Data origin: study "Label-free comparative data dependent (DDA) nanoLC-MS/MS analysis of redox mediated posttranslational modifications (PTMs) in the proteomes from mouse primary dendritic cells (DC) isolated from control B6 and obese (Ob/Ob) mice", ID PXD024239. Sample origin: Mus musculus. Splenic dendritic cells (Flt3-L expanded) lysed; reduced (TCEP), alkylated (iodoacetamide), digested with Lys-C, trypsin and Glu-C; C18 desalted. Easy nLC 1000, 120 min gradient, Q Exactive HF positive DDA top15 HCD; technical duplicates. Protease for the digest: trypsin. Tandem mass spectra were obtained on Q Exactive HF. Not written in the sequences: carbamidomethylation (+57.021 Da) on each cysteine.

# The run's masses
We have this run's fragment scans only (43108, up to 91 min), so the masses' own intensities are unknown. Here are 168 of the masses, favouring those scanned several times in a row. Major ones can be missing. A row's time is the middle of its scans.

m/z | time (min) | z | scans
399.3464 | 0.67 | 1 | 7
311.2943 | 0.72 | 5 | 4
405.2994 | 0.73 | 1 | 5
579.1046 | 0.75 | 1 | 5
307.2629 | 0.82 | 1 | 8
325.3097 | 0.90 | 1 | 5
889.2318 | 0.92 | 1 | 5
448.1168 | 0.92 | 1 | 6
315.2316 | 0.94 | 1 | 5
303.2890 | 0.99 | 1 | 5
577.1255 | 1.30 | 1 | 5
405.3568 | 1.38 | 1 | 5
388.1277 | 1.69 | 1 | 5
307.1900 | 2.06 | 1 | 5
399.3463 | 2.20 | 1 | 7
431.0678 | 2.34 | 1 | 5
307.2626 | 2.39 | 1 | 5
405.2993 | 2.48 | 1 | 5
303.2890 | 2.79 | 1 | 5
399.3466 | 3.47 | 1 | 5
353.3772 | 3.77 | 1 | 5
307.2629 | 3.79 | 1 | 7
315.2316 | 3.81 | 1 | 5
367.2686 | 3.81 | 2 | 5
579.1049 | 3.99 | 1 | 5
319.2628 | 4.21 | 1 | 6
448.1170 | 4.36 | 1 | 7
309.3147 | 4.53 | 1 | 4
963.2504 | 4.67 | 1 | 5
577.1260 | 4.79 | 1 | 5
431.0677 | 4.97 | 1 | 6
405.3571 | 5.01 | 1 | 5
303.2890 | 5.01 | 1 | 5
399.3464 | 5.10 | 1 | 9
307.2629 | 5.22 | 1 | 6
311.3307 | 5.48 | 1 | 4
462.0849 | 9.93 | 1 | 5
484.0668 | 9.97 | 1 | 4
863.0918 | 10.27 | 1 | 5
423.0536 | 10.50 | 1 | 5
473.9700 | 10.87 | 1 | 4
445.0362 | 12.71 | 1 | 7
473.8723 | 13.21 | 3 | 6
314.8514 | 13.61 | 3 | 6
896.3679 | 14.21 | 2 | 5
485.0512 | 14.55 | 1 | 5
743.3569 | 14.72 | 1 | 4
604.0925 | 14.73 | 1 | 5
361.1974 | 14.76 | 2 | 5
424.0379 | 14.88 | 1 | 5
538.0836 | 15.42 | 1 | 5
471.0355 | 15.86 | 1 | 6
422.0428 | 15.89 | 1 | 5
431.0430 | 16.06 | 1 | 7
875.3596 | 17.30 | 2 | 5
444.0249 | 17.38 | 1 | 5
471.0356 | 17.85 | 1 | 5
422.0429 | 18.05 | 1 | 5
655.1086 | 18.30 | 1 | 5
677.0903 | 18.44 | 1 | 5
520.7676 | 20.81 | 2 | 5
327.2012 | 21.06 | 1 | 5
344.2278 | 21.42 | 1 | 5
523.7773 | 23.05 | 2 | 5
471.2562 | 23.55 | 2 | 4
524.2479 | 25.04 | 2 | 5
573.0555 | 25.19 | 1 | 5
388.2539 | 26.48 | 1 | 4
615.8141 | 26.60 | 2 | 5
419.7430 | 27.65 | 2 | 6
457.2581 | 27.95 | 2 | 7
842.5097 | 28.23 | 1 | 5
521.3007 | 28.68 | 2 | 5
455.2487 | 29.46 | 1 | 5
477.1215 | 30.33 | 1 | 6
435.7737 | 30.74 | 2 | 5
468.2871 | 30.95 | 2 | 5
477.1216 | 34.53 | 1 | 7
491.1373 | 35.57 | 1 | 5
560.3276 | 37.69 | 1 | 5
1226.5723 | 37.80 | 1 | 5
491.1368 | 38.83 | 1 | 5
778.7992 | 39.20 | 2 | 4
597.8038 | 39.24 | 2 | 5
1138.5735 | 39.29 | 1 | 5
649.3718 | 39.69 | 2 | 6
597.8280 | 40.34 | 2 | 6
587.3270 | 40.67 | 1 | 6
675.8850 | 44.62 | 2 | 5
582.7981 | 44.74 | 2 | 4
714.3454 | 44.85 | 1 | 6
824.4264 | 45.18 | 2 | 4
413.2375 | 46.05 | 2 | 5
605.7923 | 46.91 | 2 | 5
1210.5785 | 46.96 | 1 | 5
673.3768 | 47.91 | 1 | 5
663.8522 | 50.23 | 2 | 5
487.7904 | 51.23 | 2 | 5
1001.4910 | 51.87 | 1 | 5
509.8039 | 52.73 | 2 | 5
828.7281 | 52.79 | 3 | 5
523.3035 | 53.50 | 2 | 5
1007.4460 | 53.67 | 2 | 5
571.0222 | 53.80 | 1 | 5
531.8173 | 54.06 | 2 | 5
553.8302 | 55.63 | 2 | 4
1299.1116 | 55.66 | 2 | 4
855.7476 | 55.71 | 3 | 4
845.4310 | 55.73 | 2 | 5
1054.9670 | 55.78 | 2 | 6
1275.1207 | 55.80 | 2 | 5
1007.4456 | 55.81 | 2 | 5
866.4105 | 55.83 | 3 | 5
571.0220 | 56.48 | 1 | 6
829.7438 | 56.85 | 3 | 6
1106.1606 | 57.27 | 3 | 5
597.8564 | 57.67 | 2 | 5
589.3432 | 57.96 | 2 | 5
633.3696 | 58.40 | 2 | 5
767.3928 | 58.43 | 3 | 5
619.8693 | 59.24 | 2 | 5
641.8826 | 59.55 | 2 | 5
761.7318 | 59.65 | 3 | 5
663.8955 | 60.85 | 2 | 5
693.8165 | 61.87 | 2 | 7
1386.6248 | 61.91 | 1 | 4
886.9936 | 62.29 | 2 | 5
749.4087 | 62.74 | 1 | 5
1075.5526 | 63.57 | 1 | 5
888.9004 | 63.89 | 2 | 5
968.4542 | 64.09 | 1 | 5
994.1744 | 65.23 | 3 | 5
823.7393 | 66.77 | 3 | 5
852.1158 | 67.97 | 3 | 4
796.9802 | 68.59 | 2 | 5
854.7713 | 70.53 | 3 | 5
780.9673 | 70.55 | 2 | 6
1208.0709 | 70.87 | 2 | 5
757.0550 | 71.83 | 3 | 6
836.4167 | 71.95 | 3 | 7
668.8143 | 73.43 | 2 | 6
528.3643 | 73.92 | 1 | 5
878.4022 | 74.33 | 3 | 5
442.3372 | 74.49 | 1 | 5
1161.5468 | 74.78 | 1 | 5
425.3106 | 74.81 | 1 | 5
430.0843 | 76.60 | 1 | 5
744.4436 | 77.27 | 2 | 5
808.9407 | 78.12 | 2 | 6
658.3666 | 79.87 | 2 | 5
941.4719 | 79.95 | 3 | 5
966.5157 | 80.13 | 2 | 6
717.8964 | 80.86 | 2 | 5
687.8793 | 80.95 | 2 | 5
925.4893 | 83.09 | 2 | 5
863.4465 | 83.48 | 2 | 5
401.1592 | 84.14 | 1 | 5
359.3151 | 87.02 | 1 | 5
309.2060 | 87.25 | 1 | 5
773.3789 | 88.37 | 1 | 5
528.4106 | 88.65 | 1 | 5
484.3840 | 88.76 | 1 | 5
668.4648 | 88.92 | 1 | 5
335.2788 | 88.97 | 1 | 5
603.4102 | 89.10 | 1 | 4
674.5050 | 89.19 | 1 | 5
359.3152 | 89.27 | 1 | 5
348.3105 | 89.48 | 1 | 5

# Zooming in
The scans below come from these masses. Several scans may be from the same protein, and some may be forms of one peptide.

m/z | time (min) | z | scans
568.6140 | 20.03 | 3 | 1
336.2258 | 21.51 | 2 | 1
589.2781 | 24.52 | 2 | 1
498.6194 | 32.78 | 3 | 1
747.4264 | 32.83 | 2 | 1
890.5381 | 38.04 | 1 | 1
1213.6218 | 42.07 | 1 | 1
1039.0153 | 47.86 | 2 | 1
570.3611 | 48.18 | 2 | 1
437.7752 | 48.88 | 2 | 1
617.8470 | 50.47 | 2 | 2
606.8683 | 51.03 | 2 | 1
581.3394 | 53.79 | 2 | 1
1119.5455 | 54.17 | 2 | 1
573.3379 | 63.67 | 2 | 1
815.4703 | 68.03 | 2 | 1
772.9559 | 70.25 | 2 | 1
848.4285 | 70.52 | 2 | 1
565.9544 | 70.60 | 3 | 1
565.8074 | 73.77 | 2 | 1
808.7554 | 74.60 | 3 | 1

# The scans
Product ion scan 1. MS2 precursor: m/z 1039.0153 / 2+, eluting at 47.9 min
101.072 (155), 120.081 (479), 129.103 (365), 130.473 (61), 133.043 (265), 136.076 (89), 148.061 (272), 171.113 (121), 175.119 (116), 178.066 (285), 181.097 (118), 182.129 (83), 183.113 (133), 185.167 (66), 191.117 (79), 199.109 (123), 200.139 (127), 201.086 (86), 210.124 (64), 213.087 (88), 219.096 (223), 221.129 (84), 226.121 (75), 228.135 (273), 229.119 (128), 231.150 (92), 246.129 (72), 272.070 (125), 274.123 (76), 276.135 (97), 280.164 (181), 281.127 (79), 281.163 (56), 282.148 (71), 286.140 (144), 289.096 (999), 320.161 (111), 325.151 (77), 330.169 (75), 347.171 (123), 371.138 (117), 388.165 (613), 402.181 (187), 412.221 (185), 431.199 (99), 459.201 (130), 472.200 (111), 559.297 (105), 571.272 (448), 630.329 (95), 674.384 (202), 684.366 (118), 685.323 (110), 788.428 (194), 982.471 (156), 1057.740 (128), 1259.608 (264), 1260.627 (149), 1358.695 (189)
Peak assignments:
148.061  y1 +E
219.096  y2 +A
674.384  b6
788.428  b7 +N
1259.608  b12
630.329  b12++
1358.695  b13 +V
201.086  y2-H2O
286.140  int(PST)
388.165  int(CQV)
402.181  int(ICQ)
412.221  int(PTVN)
459.201  int(CQVA)
472.200  int(PSTGE)
571.272  int(PSTGEV)
101.072  immonium Q
120.081  immonium F
133.043  immonium C(cam)
Interpretation: KTFPTVNPSTGEVICQVAE
Confidence: high

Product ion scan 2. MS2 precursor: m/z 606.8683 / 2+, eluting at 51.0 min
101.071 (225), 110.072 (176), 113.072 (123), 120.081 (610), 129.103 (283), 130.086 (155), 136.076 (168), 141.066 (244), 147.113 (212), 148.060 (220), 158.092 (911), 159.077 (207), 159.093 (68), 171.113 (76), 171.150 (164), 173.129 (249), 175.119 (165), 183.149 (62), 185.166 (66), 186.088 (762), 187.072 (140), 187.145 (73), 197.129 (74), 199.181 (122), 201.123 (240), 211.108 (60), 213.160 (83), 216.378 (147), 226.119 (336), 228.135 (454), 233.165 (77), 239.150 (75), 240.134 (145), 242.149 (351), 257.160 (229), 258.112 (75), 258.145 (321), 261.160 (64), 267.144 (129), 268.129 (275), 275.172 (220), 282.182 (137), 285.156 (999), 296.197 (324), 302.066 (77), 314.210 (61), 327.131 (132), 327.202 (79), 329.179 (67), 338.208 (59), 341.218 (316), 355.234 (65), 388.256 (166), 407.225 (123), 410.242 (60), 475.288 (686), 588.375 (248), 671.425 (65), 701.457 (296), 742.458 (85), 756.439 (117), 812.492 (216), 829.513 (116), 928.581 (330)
Peak assignments:
147.113  y1 +K
275.172  y2 +Q
388.256  y3 +L
475.288  y4 +S
588.375  y5 +I
701.457  y6 +L
829.513  y7 +Q
928.581  y8 +V
186.088  b2 +NA
285.156  b3 +V
129.103  y1-H2O
130.086  y1-NH3
258.145  y2-NH3
812.492  y7-NH3
267.144  b3-H2O
268.129  b3-NH3
158.092  a2
257.160  a3
171.113  int(AV)
173.129  int(IS-CO)
201.123  int(IS)
228.135  int(VQ)
242.149  int(QL)
296.197  int(LIS-H2O)
314.210  int(LIS)
327.202  int(VVQ)
329.179  int(SLQ)
341.218  int(VQL)
355.234  int(QLI)
101.071  immonium Q
Interpretation: NAVVQLISLQK
Confidence: very high

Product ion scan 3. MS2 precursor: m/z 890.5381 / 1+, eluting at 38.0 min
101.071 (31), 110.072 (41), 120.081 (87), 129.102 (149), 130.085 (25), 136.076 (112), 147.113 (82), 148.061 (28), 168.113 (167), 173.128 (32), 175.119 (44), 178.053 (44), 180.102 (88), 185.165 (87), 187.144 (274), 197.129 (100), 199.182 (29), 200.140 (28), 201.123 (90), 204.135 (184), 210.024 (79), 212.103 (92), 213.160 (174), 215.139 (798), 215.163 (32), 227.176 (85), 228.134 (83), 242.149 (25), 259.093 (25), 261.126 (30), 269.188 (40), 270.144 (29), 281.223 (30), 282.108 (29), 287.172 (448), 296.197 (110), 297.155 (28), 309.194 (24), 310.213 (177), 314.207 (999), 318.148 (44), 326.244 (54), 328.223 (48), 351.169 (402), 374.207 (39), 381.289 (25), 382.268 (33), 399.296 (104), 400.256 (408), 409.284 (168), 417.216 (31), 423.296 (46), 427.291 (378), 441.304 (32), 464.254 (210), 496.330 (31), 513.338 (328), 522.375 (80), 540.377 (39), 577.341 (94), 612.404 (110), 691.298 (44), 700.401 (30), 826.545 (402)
Peak assignments:
147.113  y1 +K
204.135  y2 +G
351.169  y3 +M[+15.9949]
464.254  y4 +L
577.341  y5 +L
215.139  b2 +TL
314.207  b3 +V
427.291  b4 +L
540.377  b5 +L
129.102  y1-H2O
287.172  y3-CH4SO
400.256  y4-CH4SO
513.338  y5-CH4SO
612.404  y6-CH4SO
409.284  b4-H2O
187.144  a2
399.296  a4
826.545  prec-CH4SO
185.165  int(LV-CO)
199.182  int(LL-CO)
213.160  int(LV)
227.176  int(LL)
261.126  int(LM[+15.9949])
318.148  int(LM[+15.9949]G)
326.244  int(LVL)
Interpretation: TLVLLM[+15.9949]GK
Confidence: very high

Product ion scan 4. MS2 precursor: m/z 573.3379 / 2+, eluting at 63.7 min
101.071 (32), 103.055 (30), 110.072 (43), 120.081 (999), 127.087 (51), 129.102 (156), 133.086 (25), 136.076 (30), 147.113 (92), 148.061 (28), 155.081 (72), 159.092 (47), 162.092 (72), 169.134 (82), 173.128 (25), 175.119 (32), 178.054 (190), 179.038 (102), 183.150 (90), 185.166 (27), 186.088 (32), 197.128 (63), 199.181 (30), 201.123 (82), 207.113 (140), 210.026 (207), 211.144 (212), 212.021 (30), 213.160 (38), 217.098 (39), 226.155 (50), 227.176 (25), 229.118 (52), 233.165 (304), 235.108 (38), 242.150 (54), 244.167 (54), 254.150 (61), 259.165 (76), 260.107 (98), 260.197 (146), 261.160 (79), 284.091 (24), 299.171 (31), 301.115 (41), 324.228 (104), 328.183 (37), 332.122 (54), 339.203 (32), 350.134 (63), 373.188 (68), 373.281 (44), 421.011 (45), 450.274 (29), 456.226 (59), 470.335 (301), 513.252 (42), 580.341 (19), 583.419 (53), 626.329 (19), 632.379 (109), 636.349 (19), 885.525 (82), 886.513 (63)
Peak assignments:
147.113  y1 +K
260.197  y2 +L
373.281  y3 +I
632.379  y5 +MQ
885.525  y8 +GPV
261.160  b2 +IF
129.102  y1-H2O
233.165  a2
254.150  int(GPV)
373.188  int(MQI)
456.226  int(PVMQ)
101.071  immonium Q
120.081  immonium F
Interpretation: IFGPVMQILK
Confidence: low

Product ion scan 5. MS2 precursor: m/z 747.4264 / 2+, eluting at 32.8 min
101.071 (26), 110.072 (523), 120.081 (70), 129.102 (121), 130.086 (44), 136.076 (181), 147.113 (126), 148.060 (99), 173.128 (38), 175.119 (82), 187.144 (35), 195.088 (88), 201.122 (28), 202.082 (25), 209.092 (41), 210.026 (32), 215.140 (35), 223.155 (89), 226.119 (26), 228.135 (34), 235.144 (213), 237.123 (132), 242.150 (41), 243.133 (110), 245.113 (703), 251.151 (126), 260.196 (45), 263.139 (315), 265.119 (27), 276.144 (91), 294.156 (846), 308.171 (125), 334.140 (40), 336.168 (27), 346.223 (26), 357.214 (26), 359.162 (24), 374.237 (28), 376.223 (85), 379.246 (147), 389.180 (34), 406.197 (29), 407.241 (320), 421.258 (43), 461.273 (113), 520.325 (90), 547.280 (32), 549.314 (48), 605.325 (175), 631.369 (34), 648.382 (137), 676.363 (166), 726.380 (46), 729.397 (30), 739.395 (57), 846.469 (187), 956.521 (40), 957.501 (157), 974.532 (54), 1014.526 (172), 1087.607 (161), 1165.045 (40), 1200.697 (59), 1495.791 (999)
Peak assignments:
147.113  y1 +K
260.196  y2 +L
374.237  y3 +N
461.273  y4 +S
605.325  y6 +GS
676.363  y7 +A
846.469  y9 +VA
974.532  y10 +Q
1087.607  y11 +I
1200.697  y12 +L
294.156  b3 +VGH
407.241  b4 +L
520.325  b5 +I
648.382  b6 +Q
130.086  y1-NH3
357.214  y3-NH3
729.397  y8-H2O
956.521  y10-H2O
957.501  y10-NH3
276.144  b3-H2O
129.102  a2
379.246  a4
195.088  int(GH)
202.082  int(SN)
223.155  int(HL-CO)
228.135  int(QV)
242.150  int(IQ)
251.151  int(HL)
308.171  int(GHL)
421.258  int(GHLI)
101.071  immonium Q
110.072  immonium H
Interpretation: VGHLIQVAAGSSNLK
Confidence: very high

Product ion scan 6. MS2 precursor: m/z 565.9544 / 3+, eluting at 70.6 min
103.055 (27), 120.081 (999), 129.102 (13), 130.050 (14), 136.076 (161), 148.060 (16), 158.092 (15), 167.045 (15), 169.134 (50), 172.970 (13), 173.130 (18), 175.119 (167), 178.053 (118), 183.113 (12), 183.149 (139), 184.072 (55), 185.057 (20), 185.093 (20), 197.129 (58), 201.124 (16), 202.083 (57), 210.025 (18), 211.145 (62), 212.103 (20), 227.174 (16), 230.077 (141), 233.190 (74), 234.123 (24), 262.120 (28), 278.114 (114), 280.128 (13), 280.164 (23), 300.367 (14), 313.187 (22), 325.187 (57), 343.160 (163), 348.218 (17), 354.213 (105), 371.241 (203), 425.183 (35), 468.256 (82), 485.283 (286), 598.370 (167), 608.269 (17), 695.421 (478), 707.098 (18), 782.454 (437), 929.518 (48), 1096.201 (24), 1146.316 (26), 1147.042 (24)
Peak assignments:
175.119  y1 +R
371.241  y3 +PV
485.283  y4 +N
598.370  y5 +L
695.421  y6 +P
348.218  y6++
782.454  y7 +S
929.518  y8 +F
230.077  b2 +ND
343.160  b3 +I
158.092  y1-NH3
354.213  y3-NH3
468.256  y4-NH3
202.083  a2
169.134  int(PV-CO)
183.149  int(PL-CO)
185.093  int(SP)
197.129  int(PV)
211.145  int(PL)
212.103  int(NP)
234.123  int(NF-CO)
262.120  int(NF)
278.114  int(YN)
325.187  int(PLN)
425.183  int(YNF)
120.081  immonium F
136.076  immonium Y
Interpretation: NDIYNFFSPLNPVR
Confidence: very high

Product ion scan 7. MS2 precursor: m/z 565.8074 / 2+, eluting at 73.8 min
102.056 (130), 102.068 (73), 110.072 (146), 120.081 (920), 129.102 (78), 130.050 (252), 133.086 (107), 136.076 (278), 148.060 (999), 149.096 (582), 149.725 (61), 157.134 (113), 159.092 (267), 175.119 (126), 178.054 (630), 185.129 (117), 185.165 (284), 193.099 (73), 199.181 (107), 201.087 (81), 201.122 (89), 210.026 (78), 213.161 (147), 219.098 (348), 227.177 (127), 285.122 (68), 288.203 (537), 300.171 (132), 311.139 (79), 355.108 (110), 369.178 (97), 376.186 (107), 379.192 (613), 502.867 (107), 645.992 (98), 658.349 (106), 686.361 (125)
Peak assignments: no ion series assigned
Interpretation: no reliable match

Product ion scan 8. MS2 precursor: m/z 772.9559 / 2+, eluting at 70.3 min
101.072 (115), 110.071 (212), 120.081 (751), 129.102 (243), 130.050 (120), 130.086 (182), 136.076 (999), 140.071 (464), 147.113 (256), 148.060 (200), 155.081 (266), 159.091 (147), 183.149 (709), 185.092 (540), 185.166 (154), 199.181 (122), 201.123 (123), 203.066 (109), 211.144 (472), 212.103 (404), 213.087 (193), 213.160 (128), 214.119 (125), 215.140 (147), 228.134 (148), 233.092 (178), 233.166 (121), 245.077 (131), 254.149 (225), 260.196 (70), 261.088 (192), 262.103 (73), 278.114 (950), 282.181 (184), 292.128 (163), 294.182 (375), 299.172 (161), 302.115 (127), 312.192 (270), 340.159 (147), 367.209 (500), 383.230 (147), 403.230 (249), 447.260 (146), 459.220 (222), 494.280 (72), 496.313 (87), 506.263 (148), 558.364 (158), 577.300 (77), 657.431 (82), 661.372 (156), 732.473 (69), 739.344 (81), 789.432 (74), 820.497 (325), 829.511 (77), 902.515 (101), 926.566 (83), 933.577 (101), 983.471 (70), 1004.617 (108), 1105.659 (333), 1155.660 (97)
Peak assignments:
147.113  y1 +K
260.196  y2 +I
558.364  y5 +ANL
657.431  y6 +V
820.497  y7 +Y
933.577  y8 +L
1004.617  y9 +A
1105.659  y10 +T
129.102  y1-H2O
130.086  y1-NH3
212.103  b2-H2O
213.087  b2-NH3
101.072  a1
299.172  a3
294.182  int(TPL-H2O)
312.192  int(TPL)
383.230  int(PLTA)
447.260  int(ALYV)
496.313  int(PLTAL)
136.076  immonium Y
Interpretation: QTPLTALYVANLIK
Confidence: very high

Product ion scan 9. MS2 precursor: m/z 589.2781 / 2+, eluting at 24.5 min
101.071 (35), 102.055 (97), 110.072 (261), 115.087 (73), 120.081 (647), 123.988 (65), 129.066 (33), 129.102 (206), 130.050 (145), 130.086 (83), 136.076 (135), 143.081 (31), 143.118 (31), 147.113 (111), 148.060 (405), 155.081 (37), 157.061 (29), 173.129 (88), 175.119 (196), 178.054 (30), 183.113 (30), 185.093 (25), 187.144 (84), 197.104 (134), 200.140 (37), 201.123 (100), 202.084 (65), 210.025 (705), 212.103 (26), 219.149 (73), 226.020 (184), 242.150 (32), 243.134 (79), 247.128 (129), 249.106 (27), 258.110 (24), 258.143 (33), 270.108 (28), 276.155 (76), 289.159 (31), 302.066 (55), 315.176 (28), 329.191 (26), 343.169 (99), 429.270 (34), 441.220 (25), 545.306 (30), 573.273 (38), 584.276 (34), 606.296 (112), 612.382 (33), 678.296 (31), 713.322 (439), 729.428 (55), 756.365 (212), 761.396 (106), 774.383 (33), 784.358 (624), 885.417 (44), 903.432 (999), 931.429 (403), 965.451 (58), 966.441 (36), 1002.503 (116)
Peak assignments:
148.060  y1 +E
247.128  y2 +V
343.169  b3 +EGR
584.276  b6 +PSG
713.322  b7 +E
784.358  b8 +A
931.429  b9 +F
130.050  y1-H2O
102.055  a1
315.176  a3
756.365  a8
903.432  a9
258.110  int(GEA)
120.081  immonium F
Interpretation: EGRPSGEAFVE
Confidence: high
Could also be: GERPSGEAFVE (very low)

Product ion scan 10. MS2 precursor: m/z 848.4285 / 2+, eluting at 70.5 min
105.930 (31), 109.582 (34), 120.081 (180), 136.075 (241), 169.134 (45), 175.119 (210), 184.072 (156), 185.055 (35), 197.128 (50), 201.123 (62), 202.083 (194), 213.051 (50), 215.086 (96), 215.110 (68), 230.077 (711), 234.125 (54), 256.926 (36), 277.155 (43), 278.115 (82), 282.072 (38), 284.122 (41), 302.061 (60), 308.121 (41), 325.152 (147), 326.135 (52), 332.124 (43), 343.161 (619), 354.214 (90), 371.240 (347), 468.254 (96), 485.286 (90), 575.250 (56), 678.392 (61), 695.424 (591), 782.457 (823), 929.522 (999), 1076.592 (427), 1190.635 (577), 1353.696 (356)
Same neutral mass as scan 6, in a different charge state and at about the same time. Shared peaks include that scan's b2, b3, y1, y3, y4, y6, y7 and y8.
Peak assignments:
175.119  y1 +R
371.240  y3 +PV
485.286  y4 +N
695.424  y6 +PL
782.457  y7 +S
929.522  y8 +F
1076.592  y9 +F
1190.635  y10 +N
1353.696  y11 +Y
230.077  b2 +ND
343.161  b3 +I
354.214  y3-NH3
468.254  y4-NH3
678.392  y6-NH3
213.051  b2-NH3
325.152  b3-H2O
326.135  b3-NH3
202.083  a2
169.134  int(PV-CO)
197.128  int(PV)
277.155  int(IY)
278.115  int(YN)
120.081  immonium F
136.075  immonium Y
Interpretation: NDIYNFFSPLNPVR
Confidence: very high

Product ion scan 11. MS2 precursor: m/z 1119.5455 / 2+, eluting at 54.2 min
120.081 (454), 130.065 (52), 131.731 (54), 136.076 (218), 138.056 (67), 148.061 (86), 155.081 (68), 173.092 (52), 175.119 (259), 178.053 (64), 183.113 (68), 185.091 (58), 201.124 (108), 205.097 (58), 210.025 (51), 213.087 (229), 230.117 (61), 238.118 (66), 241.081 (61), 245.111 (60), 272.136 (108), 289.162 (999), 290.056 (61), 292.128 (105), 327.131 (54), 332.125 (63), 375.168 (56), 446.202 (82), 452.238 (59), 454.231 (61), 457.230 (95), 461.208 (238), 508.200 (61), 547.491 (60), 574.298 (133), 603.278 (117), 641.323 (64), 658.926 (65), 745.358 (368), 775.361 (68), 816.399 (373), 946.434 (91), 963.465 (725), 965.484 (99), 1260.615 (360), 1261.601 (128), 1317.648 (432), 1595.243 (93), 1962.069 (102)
Peak assignments:
175.119  y1 +R
289.162  y2 +N
461.208  y4 +GD
574.298  y5 +I
745.358  y7 +GN
816.399  y8 +A
963.465  y9 +F
1260.615  y12 +PTV
1317.648  y13 +G
272.136  y2-NH3
946.434  y9-NH3
603.278  b6-H2O
775.361  b8-H2O
201.124  a2
155.081  int(GP)
173.092  int(AT)
205.097  int(GF)
292.128  int(SGF)
120.081  immonium F
Interpretation: LDTSGFATQGPTVFAGNIGDNR
Confidence: high

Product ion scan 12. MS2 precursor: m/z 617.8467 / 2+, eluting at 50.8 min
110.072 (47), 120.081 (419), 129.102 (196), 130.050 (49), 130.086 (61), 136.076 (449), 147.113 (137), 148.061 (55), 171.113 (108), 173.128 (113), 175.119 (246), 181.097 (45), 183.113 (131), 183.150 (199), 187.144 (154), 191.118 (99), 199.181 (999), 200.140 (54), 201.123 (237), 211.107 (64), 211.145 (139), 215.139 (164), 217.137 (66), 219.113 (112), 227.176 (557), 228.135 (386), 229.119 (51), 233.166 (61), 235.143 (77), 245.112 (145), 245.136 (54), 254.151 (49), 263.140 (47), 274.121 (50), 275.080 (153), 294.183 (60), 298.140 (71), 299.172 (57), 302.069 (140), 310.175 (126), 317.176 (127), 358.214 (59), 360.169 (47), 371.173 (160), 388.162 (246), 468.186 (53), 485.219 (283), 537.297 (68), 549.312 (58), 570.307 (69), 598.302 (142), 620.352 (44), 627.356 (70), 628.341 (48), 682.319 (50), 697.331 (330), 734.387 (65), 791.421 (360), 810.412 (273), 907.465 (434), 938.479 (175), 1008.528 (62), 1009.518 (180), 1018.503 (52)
Peak assignments:
147.113  y1 +K
310.175  y2 +Y
537.297  y4 +NI
697.331  y5 +C
810.412  y6 +L
907.465  y7 +P
1008.528  y8 +T
227.176  b2 +IL
129.102  y1-H2O
130.086  y1-NH3
199.181  a2
371.173  int(PLC)
388.162  int(LCN)
485.219  int(PLCN)
598.302  int(PLCNI)
136.076  immonium Y
Interpretation: ILTPLCNIYK
Confidence: very high

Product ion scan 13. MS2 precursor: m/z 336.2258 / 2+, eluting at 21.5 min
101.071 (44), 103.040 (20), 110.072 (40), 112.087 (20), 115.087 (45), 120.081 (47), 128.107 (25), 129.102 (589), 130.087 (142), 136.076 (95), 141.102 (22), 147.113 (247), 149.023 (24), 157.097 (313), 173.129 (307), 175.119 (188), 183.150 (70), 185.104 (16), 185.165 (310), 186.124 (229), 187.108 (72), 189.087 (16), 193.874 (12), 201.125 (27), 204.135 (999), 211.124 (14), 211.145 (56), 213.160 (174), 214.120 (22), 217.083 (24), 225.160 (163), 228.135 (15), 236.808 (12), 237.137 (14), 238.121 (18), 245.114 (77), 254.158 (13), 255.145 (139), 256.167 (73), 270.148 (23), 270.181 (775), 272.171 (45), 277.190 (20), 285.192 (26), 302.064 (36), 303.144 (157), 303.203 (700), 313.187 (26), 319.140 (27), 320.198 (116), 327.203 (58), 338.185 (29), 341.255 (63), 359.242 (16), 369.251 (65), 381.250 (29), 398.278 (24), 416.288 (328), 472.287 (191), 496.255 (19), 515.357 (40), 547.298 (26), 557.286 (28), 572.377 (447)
Peak assignments:
147.113  y1 +K
204.135  y2 +G
303.203  y3 +V
416.288  y4 +L
515.357  y5 +V
572.377  y6 +G
157.097  b2 +VG
256.167  b3 +V
369.251  b4 +L
130.087  y1-NH3
186.124  y2-H2O
187.108  y2-NH3
285.192  y3-H2O
398.278  y4-H2O
129.102  a2
341.255  a4
185.165  int(VL-CO)
213.160  int(VL)
270.181  int(GVL)
Interpretation: VGVLVGK
Confidence: very high

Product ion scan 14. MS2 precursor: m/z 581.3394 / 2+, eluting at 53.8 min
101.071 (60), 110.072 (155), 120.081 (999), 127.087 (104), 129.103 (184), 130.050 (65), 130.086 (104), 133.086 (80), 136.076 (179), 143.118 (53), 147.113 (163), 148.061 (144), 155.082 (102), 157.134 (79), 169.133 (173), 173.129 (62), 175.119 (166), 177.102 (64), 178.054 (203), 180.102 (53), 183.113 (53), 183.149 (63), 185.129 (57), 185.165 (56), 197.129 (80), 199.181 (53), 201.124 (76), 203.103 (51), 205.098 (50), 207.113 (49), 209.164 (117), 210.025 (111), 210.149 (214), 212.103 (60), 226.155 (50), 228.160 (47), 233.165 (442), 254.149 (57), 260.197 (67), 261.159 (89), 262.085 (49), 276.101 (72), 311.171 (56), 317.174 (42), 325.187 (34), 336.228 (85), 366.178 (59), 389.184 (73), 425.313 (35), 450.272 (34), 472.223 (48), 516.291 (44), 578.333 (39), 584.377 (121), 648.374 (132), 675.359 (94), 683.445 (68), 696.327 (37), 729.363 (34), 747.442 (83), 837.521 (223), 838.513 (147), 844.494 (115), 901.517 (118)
Peak assignments:
147.113  y1 +K
260.197  y2 +L
648.374  y5 +M[+15.9949]QI
747.442  y6 +V
844.494  y7 +P
901.517  y8 +G
261.159  b2 +IF
129.103  y1-H2O
130.086  y1-NH3
584.377  y5-CH4SO
683.445  y6-CH4SO
837.521  y8-CH4SO
233.165  a2
254.149  int(GPV)
389.184  int(M[+15.9949]QI)
472.223  int(PVM[+15.9949]Q)
101.071  immonium Q
120.081  immonium F
Interpretation: IFGPVM[+15.9949]QILK
Confidence: very high

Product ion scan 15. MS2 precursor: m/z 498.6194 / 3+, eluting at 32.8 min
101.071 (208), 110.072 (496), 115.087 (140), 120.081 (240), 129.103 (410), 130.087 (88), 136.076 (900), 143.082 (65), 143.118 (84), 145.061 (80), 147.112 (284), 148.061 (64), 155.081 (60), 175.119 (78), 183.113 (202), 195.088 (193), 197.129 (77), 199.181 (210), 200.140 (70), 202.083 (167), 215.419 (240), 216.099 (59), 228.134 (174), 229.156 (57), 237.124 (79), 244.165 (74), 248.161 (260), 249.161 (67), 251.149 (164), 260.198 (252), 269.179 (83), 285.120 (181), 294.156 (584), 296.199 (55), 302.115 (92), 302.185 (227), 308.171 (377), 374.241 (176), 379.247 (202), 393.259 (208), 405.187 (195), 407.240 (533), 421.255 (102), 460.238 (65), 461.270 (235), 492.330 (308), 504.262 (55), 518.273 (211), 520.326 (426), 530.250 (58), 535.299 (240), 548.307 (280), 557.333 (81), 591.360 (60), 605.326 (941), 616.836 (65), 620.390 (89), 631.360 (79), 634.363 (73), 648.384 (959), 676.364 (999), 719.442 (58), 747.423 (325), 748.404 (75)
The same neutral mass as scan 5, at another charge and at about the same time. The peaks in common include scan 5's b5, b6, y1, y2, y3, y4, y6 and y7.
Peak assignments:
147.112  y1 +K
260.198  y2 +L
374.241  y3 +N
461.270  y4 +S
548.307  y5 +S
605.326  y6 +G
676.364  y7 +A
294.156  b3 +VGH
407.240  b4 +L
520.326  b5 +I
648.384  b6 +Q
130.087  y1-NH3
535.299  y11-H2O++
631.360  b6-NH3
129.103  a2
379.247  a4
492.330  a5
620.390  a6
747.423  prec++
115.087  int(AA-CO)
143.082  int(AA)
145.061  int(GS)
195.088  int(GH)
200.140  int(QV-CO)
202.083  int(SN)
216.099  int(AGS)
228.134  int(QV)
251.149  int(HL)
308.171  int(GHL)
421.255  int(GHLI)
101.071  immonium Q
110.072  immonium H
Interpretation: VGHLIQVAAGSSNLK
Confidence: very high

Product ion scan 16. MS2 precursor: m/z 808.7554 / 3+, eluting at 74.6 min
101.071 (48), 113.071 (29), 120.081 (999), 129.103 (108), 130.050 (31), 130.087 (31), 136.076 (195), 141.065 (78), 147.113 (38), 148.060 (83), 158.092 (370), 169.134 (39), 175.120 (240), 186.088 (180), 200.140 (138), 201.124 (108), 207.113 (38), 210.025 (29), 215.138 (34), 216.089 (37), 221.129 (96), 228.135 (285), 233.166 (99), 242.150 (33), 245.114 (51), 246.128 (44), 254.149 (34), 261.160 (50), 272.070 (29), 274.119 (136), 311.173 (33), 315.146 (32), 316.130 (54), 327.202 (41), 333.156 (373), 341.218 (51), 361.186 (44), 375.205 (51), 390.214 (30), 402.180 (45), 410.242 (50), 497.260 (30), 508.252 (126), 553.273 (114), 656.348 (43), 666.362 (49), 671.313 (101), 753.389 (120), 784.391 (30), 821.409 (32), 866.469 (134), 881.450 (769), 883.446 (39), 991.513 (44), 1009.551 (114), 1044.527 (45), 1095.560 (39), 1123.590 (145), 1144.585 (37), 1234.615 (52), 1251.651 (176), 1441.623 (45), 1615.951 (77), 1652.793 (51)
Peak assignments:
175.120  y1 +R
361.186  y3 +AD
508.252  y4 +F
671.313  y5 +Y
784.391  y6 +L
881.450  y7 +P
1009.551  y8 +K
1123.590  y9 +N
1251.651  y10 +Q
186.088  b2 +NA
333.156  b3 +F
1234.615  y10-NH3
315.146  b3-H2O
316.130  b3-NH3
656.348  b6-NH3
158.092  a2
200.140  int(LN-CO)
228.135  int(LN)
233.166  int(FL-CO)
242.150  int(IQ)
261.160  int(FL)
327.202  int(NLV)
341.218  int(LNL)
375.205  int(FLN)
402.180  int(QCI)
101.071  immonium Q
120.081  immonium F
136.076  immonium Y
Interpretation: NAFLNLVQCIQNKPLYFADR
Confidence: very high

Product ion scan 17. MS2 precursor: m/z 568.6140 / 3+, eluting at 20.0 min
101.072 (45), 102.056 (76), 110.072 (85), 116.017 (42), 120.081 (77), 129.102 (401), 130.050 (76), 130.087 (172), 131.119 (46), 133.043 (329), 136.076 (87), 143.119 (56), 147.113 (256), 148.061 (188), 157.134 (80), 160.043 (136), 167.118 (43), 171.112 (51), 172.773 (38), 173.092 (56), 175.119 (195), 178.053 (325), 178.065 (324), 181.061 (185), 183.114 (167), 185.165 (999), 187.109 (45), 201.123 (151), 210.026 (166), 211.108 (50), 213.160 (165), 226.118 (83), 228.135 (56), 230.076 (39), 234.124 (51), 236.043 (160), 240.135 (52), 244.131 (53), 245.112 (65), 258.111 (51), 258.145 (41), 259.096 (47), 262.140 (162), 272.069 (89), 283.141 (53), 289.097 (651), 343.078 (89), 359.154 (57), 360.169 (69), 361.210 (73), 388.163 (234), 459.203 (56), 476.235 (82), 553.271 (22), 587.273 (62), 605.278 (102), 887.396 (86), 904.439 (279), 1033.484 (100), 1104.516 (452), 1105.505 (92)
Peak assignments:
147.113  y1 +K
262.140  y2 +D
361.210  y3 +V
476.235  y4 +D
605.278  y5 +E
904.439  y8 +GNK
1033.484  y9 +E
1104.516  y10 +A
213.160  b2 +VI
129.102  y1-H2O
130.087  y1-NH3
244.131  y2-H2O
245.112  y2-NH3
587.273  y5-H2O
185.165  a2
258.111  int(AEG)
388.163  int(CQV)
459.203  int(CQVA)
101.072  immonium Q
102.056  immonium E
133.043  immonium C(cam)
Interpretation: VICQVAEGNKEDVDK
Confidence: very high

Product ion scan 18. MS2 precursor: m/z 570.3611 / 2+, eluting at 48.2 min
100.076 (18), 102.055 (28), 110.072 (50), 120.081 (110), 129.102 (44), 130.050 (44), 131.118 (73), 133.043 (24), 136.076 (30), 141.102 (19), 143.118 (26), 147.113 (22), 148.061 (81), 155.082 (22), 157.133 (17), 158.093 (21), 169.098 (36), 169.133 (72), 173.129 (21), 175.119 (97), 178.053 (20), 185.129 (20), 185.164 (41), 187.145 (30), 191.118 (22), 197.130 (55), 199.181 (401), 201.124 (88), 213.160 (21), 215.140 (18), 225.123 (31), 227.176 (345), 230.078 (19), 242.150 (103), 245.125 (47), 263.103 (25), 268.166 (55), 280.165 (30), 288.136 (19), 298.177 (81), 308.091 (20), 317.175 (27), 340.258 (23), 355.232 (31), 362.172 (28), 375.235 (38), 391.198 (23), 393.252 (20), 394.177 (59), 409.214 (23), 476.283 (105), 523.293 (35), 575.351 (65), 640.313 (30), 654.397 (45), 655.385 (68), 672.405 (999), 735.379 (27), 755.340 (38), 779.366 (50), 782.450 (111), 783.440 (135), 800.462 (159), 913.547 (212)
Peak assignments:
175.119  y1 +R
375.235  y3 +IS
476.283  y4 +T
575.351  y5 +V
672.405  y6 +P
800.462  y7 +Q
913.547  y8 +L
227.176  b2 +LL
340.258  b3 +L
158.093  y1-NH3
245.125  y2-NH3
654.397  y6-H2O
782.450  y7-H2O
783.440  y7-NH3
199.181  a2
169.133  int(PV-CO)
173.129  int(VT-CO)
187.145  int(TI-CO)
197.130  int(PV)
201.124  int(VT)
215.140  int(TI)
242.150  int(LQ)
280.165  int(PVT-H2O)
298.177  int(PVT)
355.232  int(LLQ)
Interpretation: LLLQPVTISR
Confidence: very high

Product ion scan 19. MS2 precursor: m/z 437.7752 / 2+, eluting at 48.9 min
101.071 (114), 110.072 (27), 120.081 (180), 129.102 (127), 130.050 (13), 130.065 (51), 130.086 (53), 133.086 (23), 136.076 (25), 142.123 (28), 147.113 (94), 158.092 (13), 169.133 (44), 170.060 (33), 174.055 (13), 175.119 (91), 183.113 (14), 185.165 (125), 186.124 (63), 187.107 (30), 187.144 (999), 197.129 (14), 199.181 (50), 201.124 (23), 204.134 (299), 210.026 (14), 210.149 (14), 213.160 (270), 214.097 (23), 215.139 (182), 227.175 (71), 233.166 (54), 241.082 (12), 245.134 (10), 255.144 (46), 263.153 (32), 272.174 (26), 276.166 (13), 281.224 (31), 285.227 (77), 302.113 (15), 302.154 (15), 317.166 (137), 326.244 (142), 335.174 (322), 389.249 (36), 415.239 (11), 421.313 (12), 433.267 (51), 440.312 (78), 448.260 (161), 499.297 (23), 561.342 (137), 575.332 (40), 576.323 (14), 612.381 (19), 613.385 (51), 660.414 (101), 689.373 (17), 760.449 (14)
Against scan 3, the neutral mass is about 15.99 Da lighter. The peaks in common include scan 3's b2, y1 and y2. Shifted by that mass: scan 3's y3 to 335.174, y4 to 448.260, y5 to 561.342.
Peak assignments:
147.113  y1 +K
204.134  y2 +G
335.174  y3 +M
448.260  y4 +L
561.342  y5 +L
660.414  y6 +V
215.139  b2 +TL
129.102  y1-H2O
130.086  y1-NH3
186.124  y2-H2O
187.107  y2-NH3
317.166  y3-H2O
197.129  b2-H2O
187.144  a2
185.165  int(LV-CO)
199.181  int(LL-CO)
213.160  int(LV)
227.175  int(LL)
245.134  int(LM)
302.154  int(LMG)
326.244  int(LVL)
415.239  int(LLMG)
Interpretation: TLVLLMGK
Confidence: very high

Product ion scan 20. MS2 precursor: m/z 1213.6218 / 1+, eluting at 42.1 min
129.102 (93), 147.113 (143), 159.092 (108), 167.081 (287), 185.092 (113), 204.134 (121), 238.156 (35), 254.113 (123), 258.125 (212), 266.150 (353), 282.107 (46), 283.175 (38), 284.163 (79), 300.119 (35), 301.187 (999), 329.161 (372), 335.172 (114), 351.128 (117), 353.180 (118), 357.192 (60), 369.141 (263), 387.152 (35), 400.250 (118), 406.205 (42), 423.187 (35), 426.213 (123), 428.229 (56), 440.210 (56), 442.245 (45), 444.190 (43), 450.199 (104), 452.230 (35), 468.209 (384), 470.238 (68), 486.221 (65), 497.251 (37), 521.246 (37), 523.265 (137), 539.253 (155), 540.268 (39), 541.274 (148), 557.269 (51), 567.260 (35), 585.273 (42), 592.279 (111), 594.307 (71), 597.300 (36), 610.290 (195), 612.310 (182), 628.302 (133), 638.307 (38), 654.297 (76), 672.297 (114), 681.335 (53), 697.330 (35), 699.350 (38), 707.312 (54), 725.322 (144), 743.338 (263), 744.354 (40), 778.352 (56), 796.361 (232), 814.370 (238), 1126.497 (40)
Peak assignments:
147.113  y1 +K
204.134  y2 +G
301.187  y3 +P
400.250  y4 +V
300.119  b3 +DSP
387.152  b4 +S
486.221  b5 +V
672.297  b6 +W
743.338  b7 +A
814.370  b8 +A
129.102  y1-H2O
283.175  y3-H2O
654.297  b6-H2O
725.322  b7-H2O
796.361  b8-H2O
266.150  int(PSV-H2O)
284.163  int(PSV)
329.161  int(WAA)
357.192  int(VWA)
428.229  int(VWAA)
470.238  int(PSVW)
541.274  int(PSVWA)
612.310  int(PSVWAA)
159.092  immonium W
Interpretation: DSPSVWAAVPGK
Confidence: very high

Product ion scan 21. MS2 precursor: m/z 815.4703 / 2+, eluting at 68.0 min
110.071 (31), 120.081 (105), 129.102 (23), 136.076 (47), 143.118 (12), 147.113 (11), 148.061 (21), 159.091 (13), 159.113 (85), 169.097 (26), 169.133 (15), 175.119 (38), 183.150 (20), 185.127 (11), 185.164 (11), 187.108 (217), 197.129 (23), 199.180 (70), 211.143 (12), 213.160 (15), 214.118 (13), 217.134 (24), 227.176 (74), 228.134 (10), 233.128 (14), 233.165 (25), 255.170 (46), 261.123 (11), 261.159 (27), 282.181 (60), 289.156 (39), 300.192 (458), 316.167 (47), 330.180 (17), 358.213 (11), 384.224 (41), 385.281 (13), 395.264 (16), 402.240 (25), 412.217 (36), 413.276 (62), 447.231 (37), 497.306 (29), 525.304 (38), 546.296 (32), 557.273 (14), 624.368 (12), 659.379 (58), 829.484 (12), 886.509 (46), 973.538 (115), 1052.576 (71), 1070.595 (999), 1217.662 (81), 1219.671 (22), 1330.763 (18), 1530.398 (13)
Peak assignments:
175.119  y1 +R
447.231  y5
546.296  y6 +V
659.379  y7 +L
829.484  y9 +GL
886.509  y10 +G
973.538  y11 +S
1070.595  y12 +P
1217.662  y13 +F
187.108  b2 +SV
300.192  b3 +L
413.276  b4 +L
1052.576  y12-H2O
169.097  b2-H2O
282.181  b3-H2O
395.264  b4-H2O
159.113  a2
385.281  a4
185.164  int(VL-CO)
199.180  int(LL-CO)
213.160  int(VL)
227.176  int(LL)
228.134  int(GGL)
233.165  int(LF-CO)
261.159  int(LF)
358.213  int(LFP)
412.217  int(PSGGL)
525.304  int(PSGGLL)
120.081  immonium F
Interpretation: SVLLFPSGGLLVSAGGR
Confidence: very high

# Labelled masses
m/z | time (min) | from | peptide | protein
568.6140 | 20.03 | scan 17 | VICQVAEGNKEDVDK | Aldh2
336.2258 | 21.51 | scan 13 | VGVLVGK | Pfn1
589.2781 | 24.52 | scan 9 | EGRPSGEAFVE | Hnrnph1 (or a close relative)
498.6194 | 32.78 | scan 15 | VGHLIQVAAGSSNLK | Aldh2
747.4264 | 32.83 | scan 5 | VGHLIQVAAGSSNLK | Aldh2
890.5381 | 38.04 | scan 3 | TLVLLM[+15.9949]GK | Pfn1
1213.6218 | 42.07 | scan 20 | DSPSVWAAVPGK | Pfn1
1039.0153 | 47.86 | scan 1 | KTFPTVNPSTGEVICQVAE | Aldh2
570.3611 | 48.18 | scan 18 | LLLQPVTISR | Arpc4
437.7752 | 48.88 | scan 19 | TLVLLMGK | Pfn1
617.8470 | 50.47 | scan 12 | ILTPLCNIYK | Vwa5a
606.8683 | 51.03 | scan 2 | NAVVQLISLQK | Vwa5a
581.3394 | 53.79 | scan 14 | IFGPVM[+15.9949]QILK | Aldh2
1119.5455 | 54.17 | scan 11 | LDTSGFATQGPTVFAGNIGDNR | Cpsf1
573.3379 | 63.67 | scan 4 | IFGPVMQILK (only a guess) | Aldh2, if the peptide is right
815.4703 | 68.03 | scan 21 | SVLLFPSGGLLVSAGGR | Utp15
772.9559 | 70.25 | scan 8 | QTPLTALYVANLIK | Aldh2
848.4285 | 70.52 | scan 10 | NDIYNFFSPLNPVR | Hnrnph1 (or a close relative)
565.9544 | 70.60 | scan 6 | NDIYNFFSPLNPVR | Hnrnph1 (or a close relative)
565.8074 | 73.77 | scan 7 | unlabelled | -
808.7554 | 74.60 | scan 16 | NAFLNLVQCIQNKPLYFADR | Anxa2

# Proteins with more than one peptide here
- Scans 1, 5, 8, 14, 15 and 17: 5 peptides of Aldehyde dehydrogenase, mitochondrial (Aldh2, P47738). These scans cover residues 54-80, 215-228, 268-282 and 419-428 of its 519 residues. Scan 4 may belong here too.
- Scans 2 and 12: 2 peptides of von Willebrand factor A domain-containing protein 5A (Vwa5a, Q99KC8). These scans cover residues 369-378 and 686-696 of its 793 residues.
- Scans 3, 13, 19 and 20: 3 peptides of Profilin-1 (Pfn1, P62962). These scans cover residues 27-38, 48-54 and 109-116 of its 140 residues.
- Scans 6, 9 and 10: 2 peptides of Heterogeneous nuclear ribonucleoprotein H (Hnrnph1, O35737). These scans cover residues 50-60 and 303-316 of its 449 residues. Each could also come from a close relative.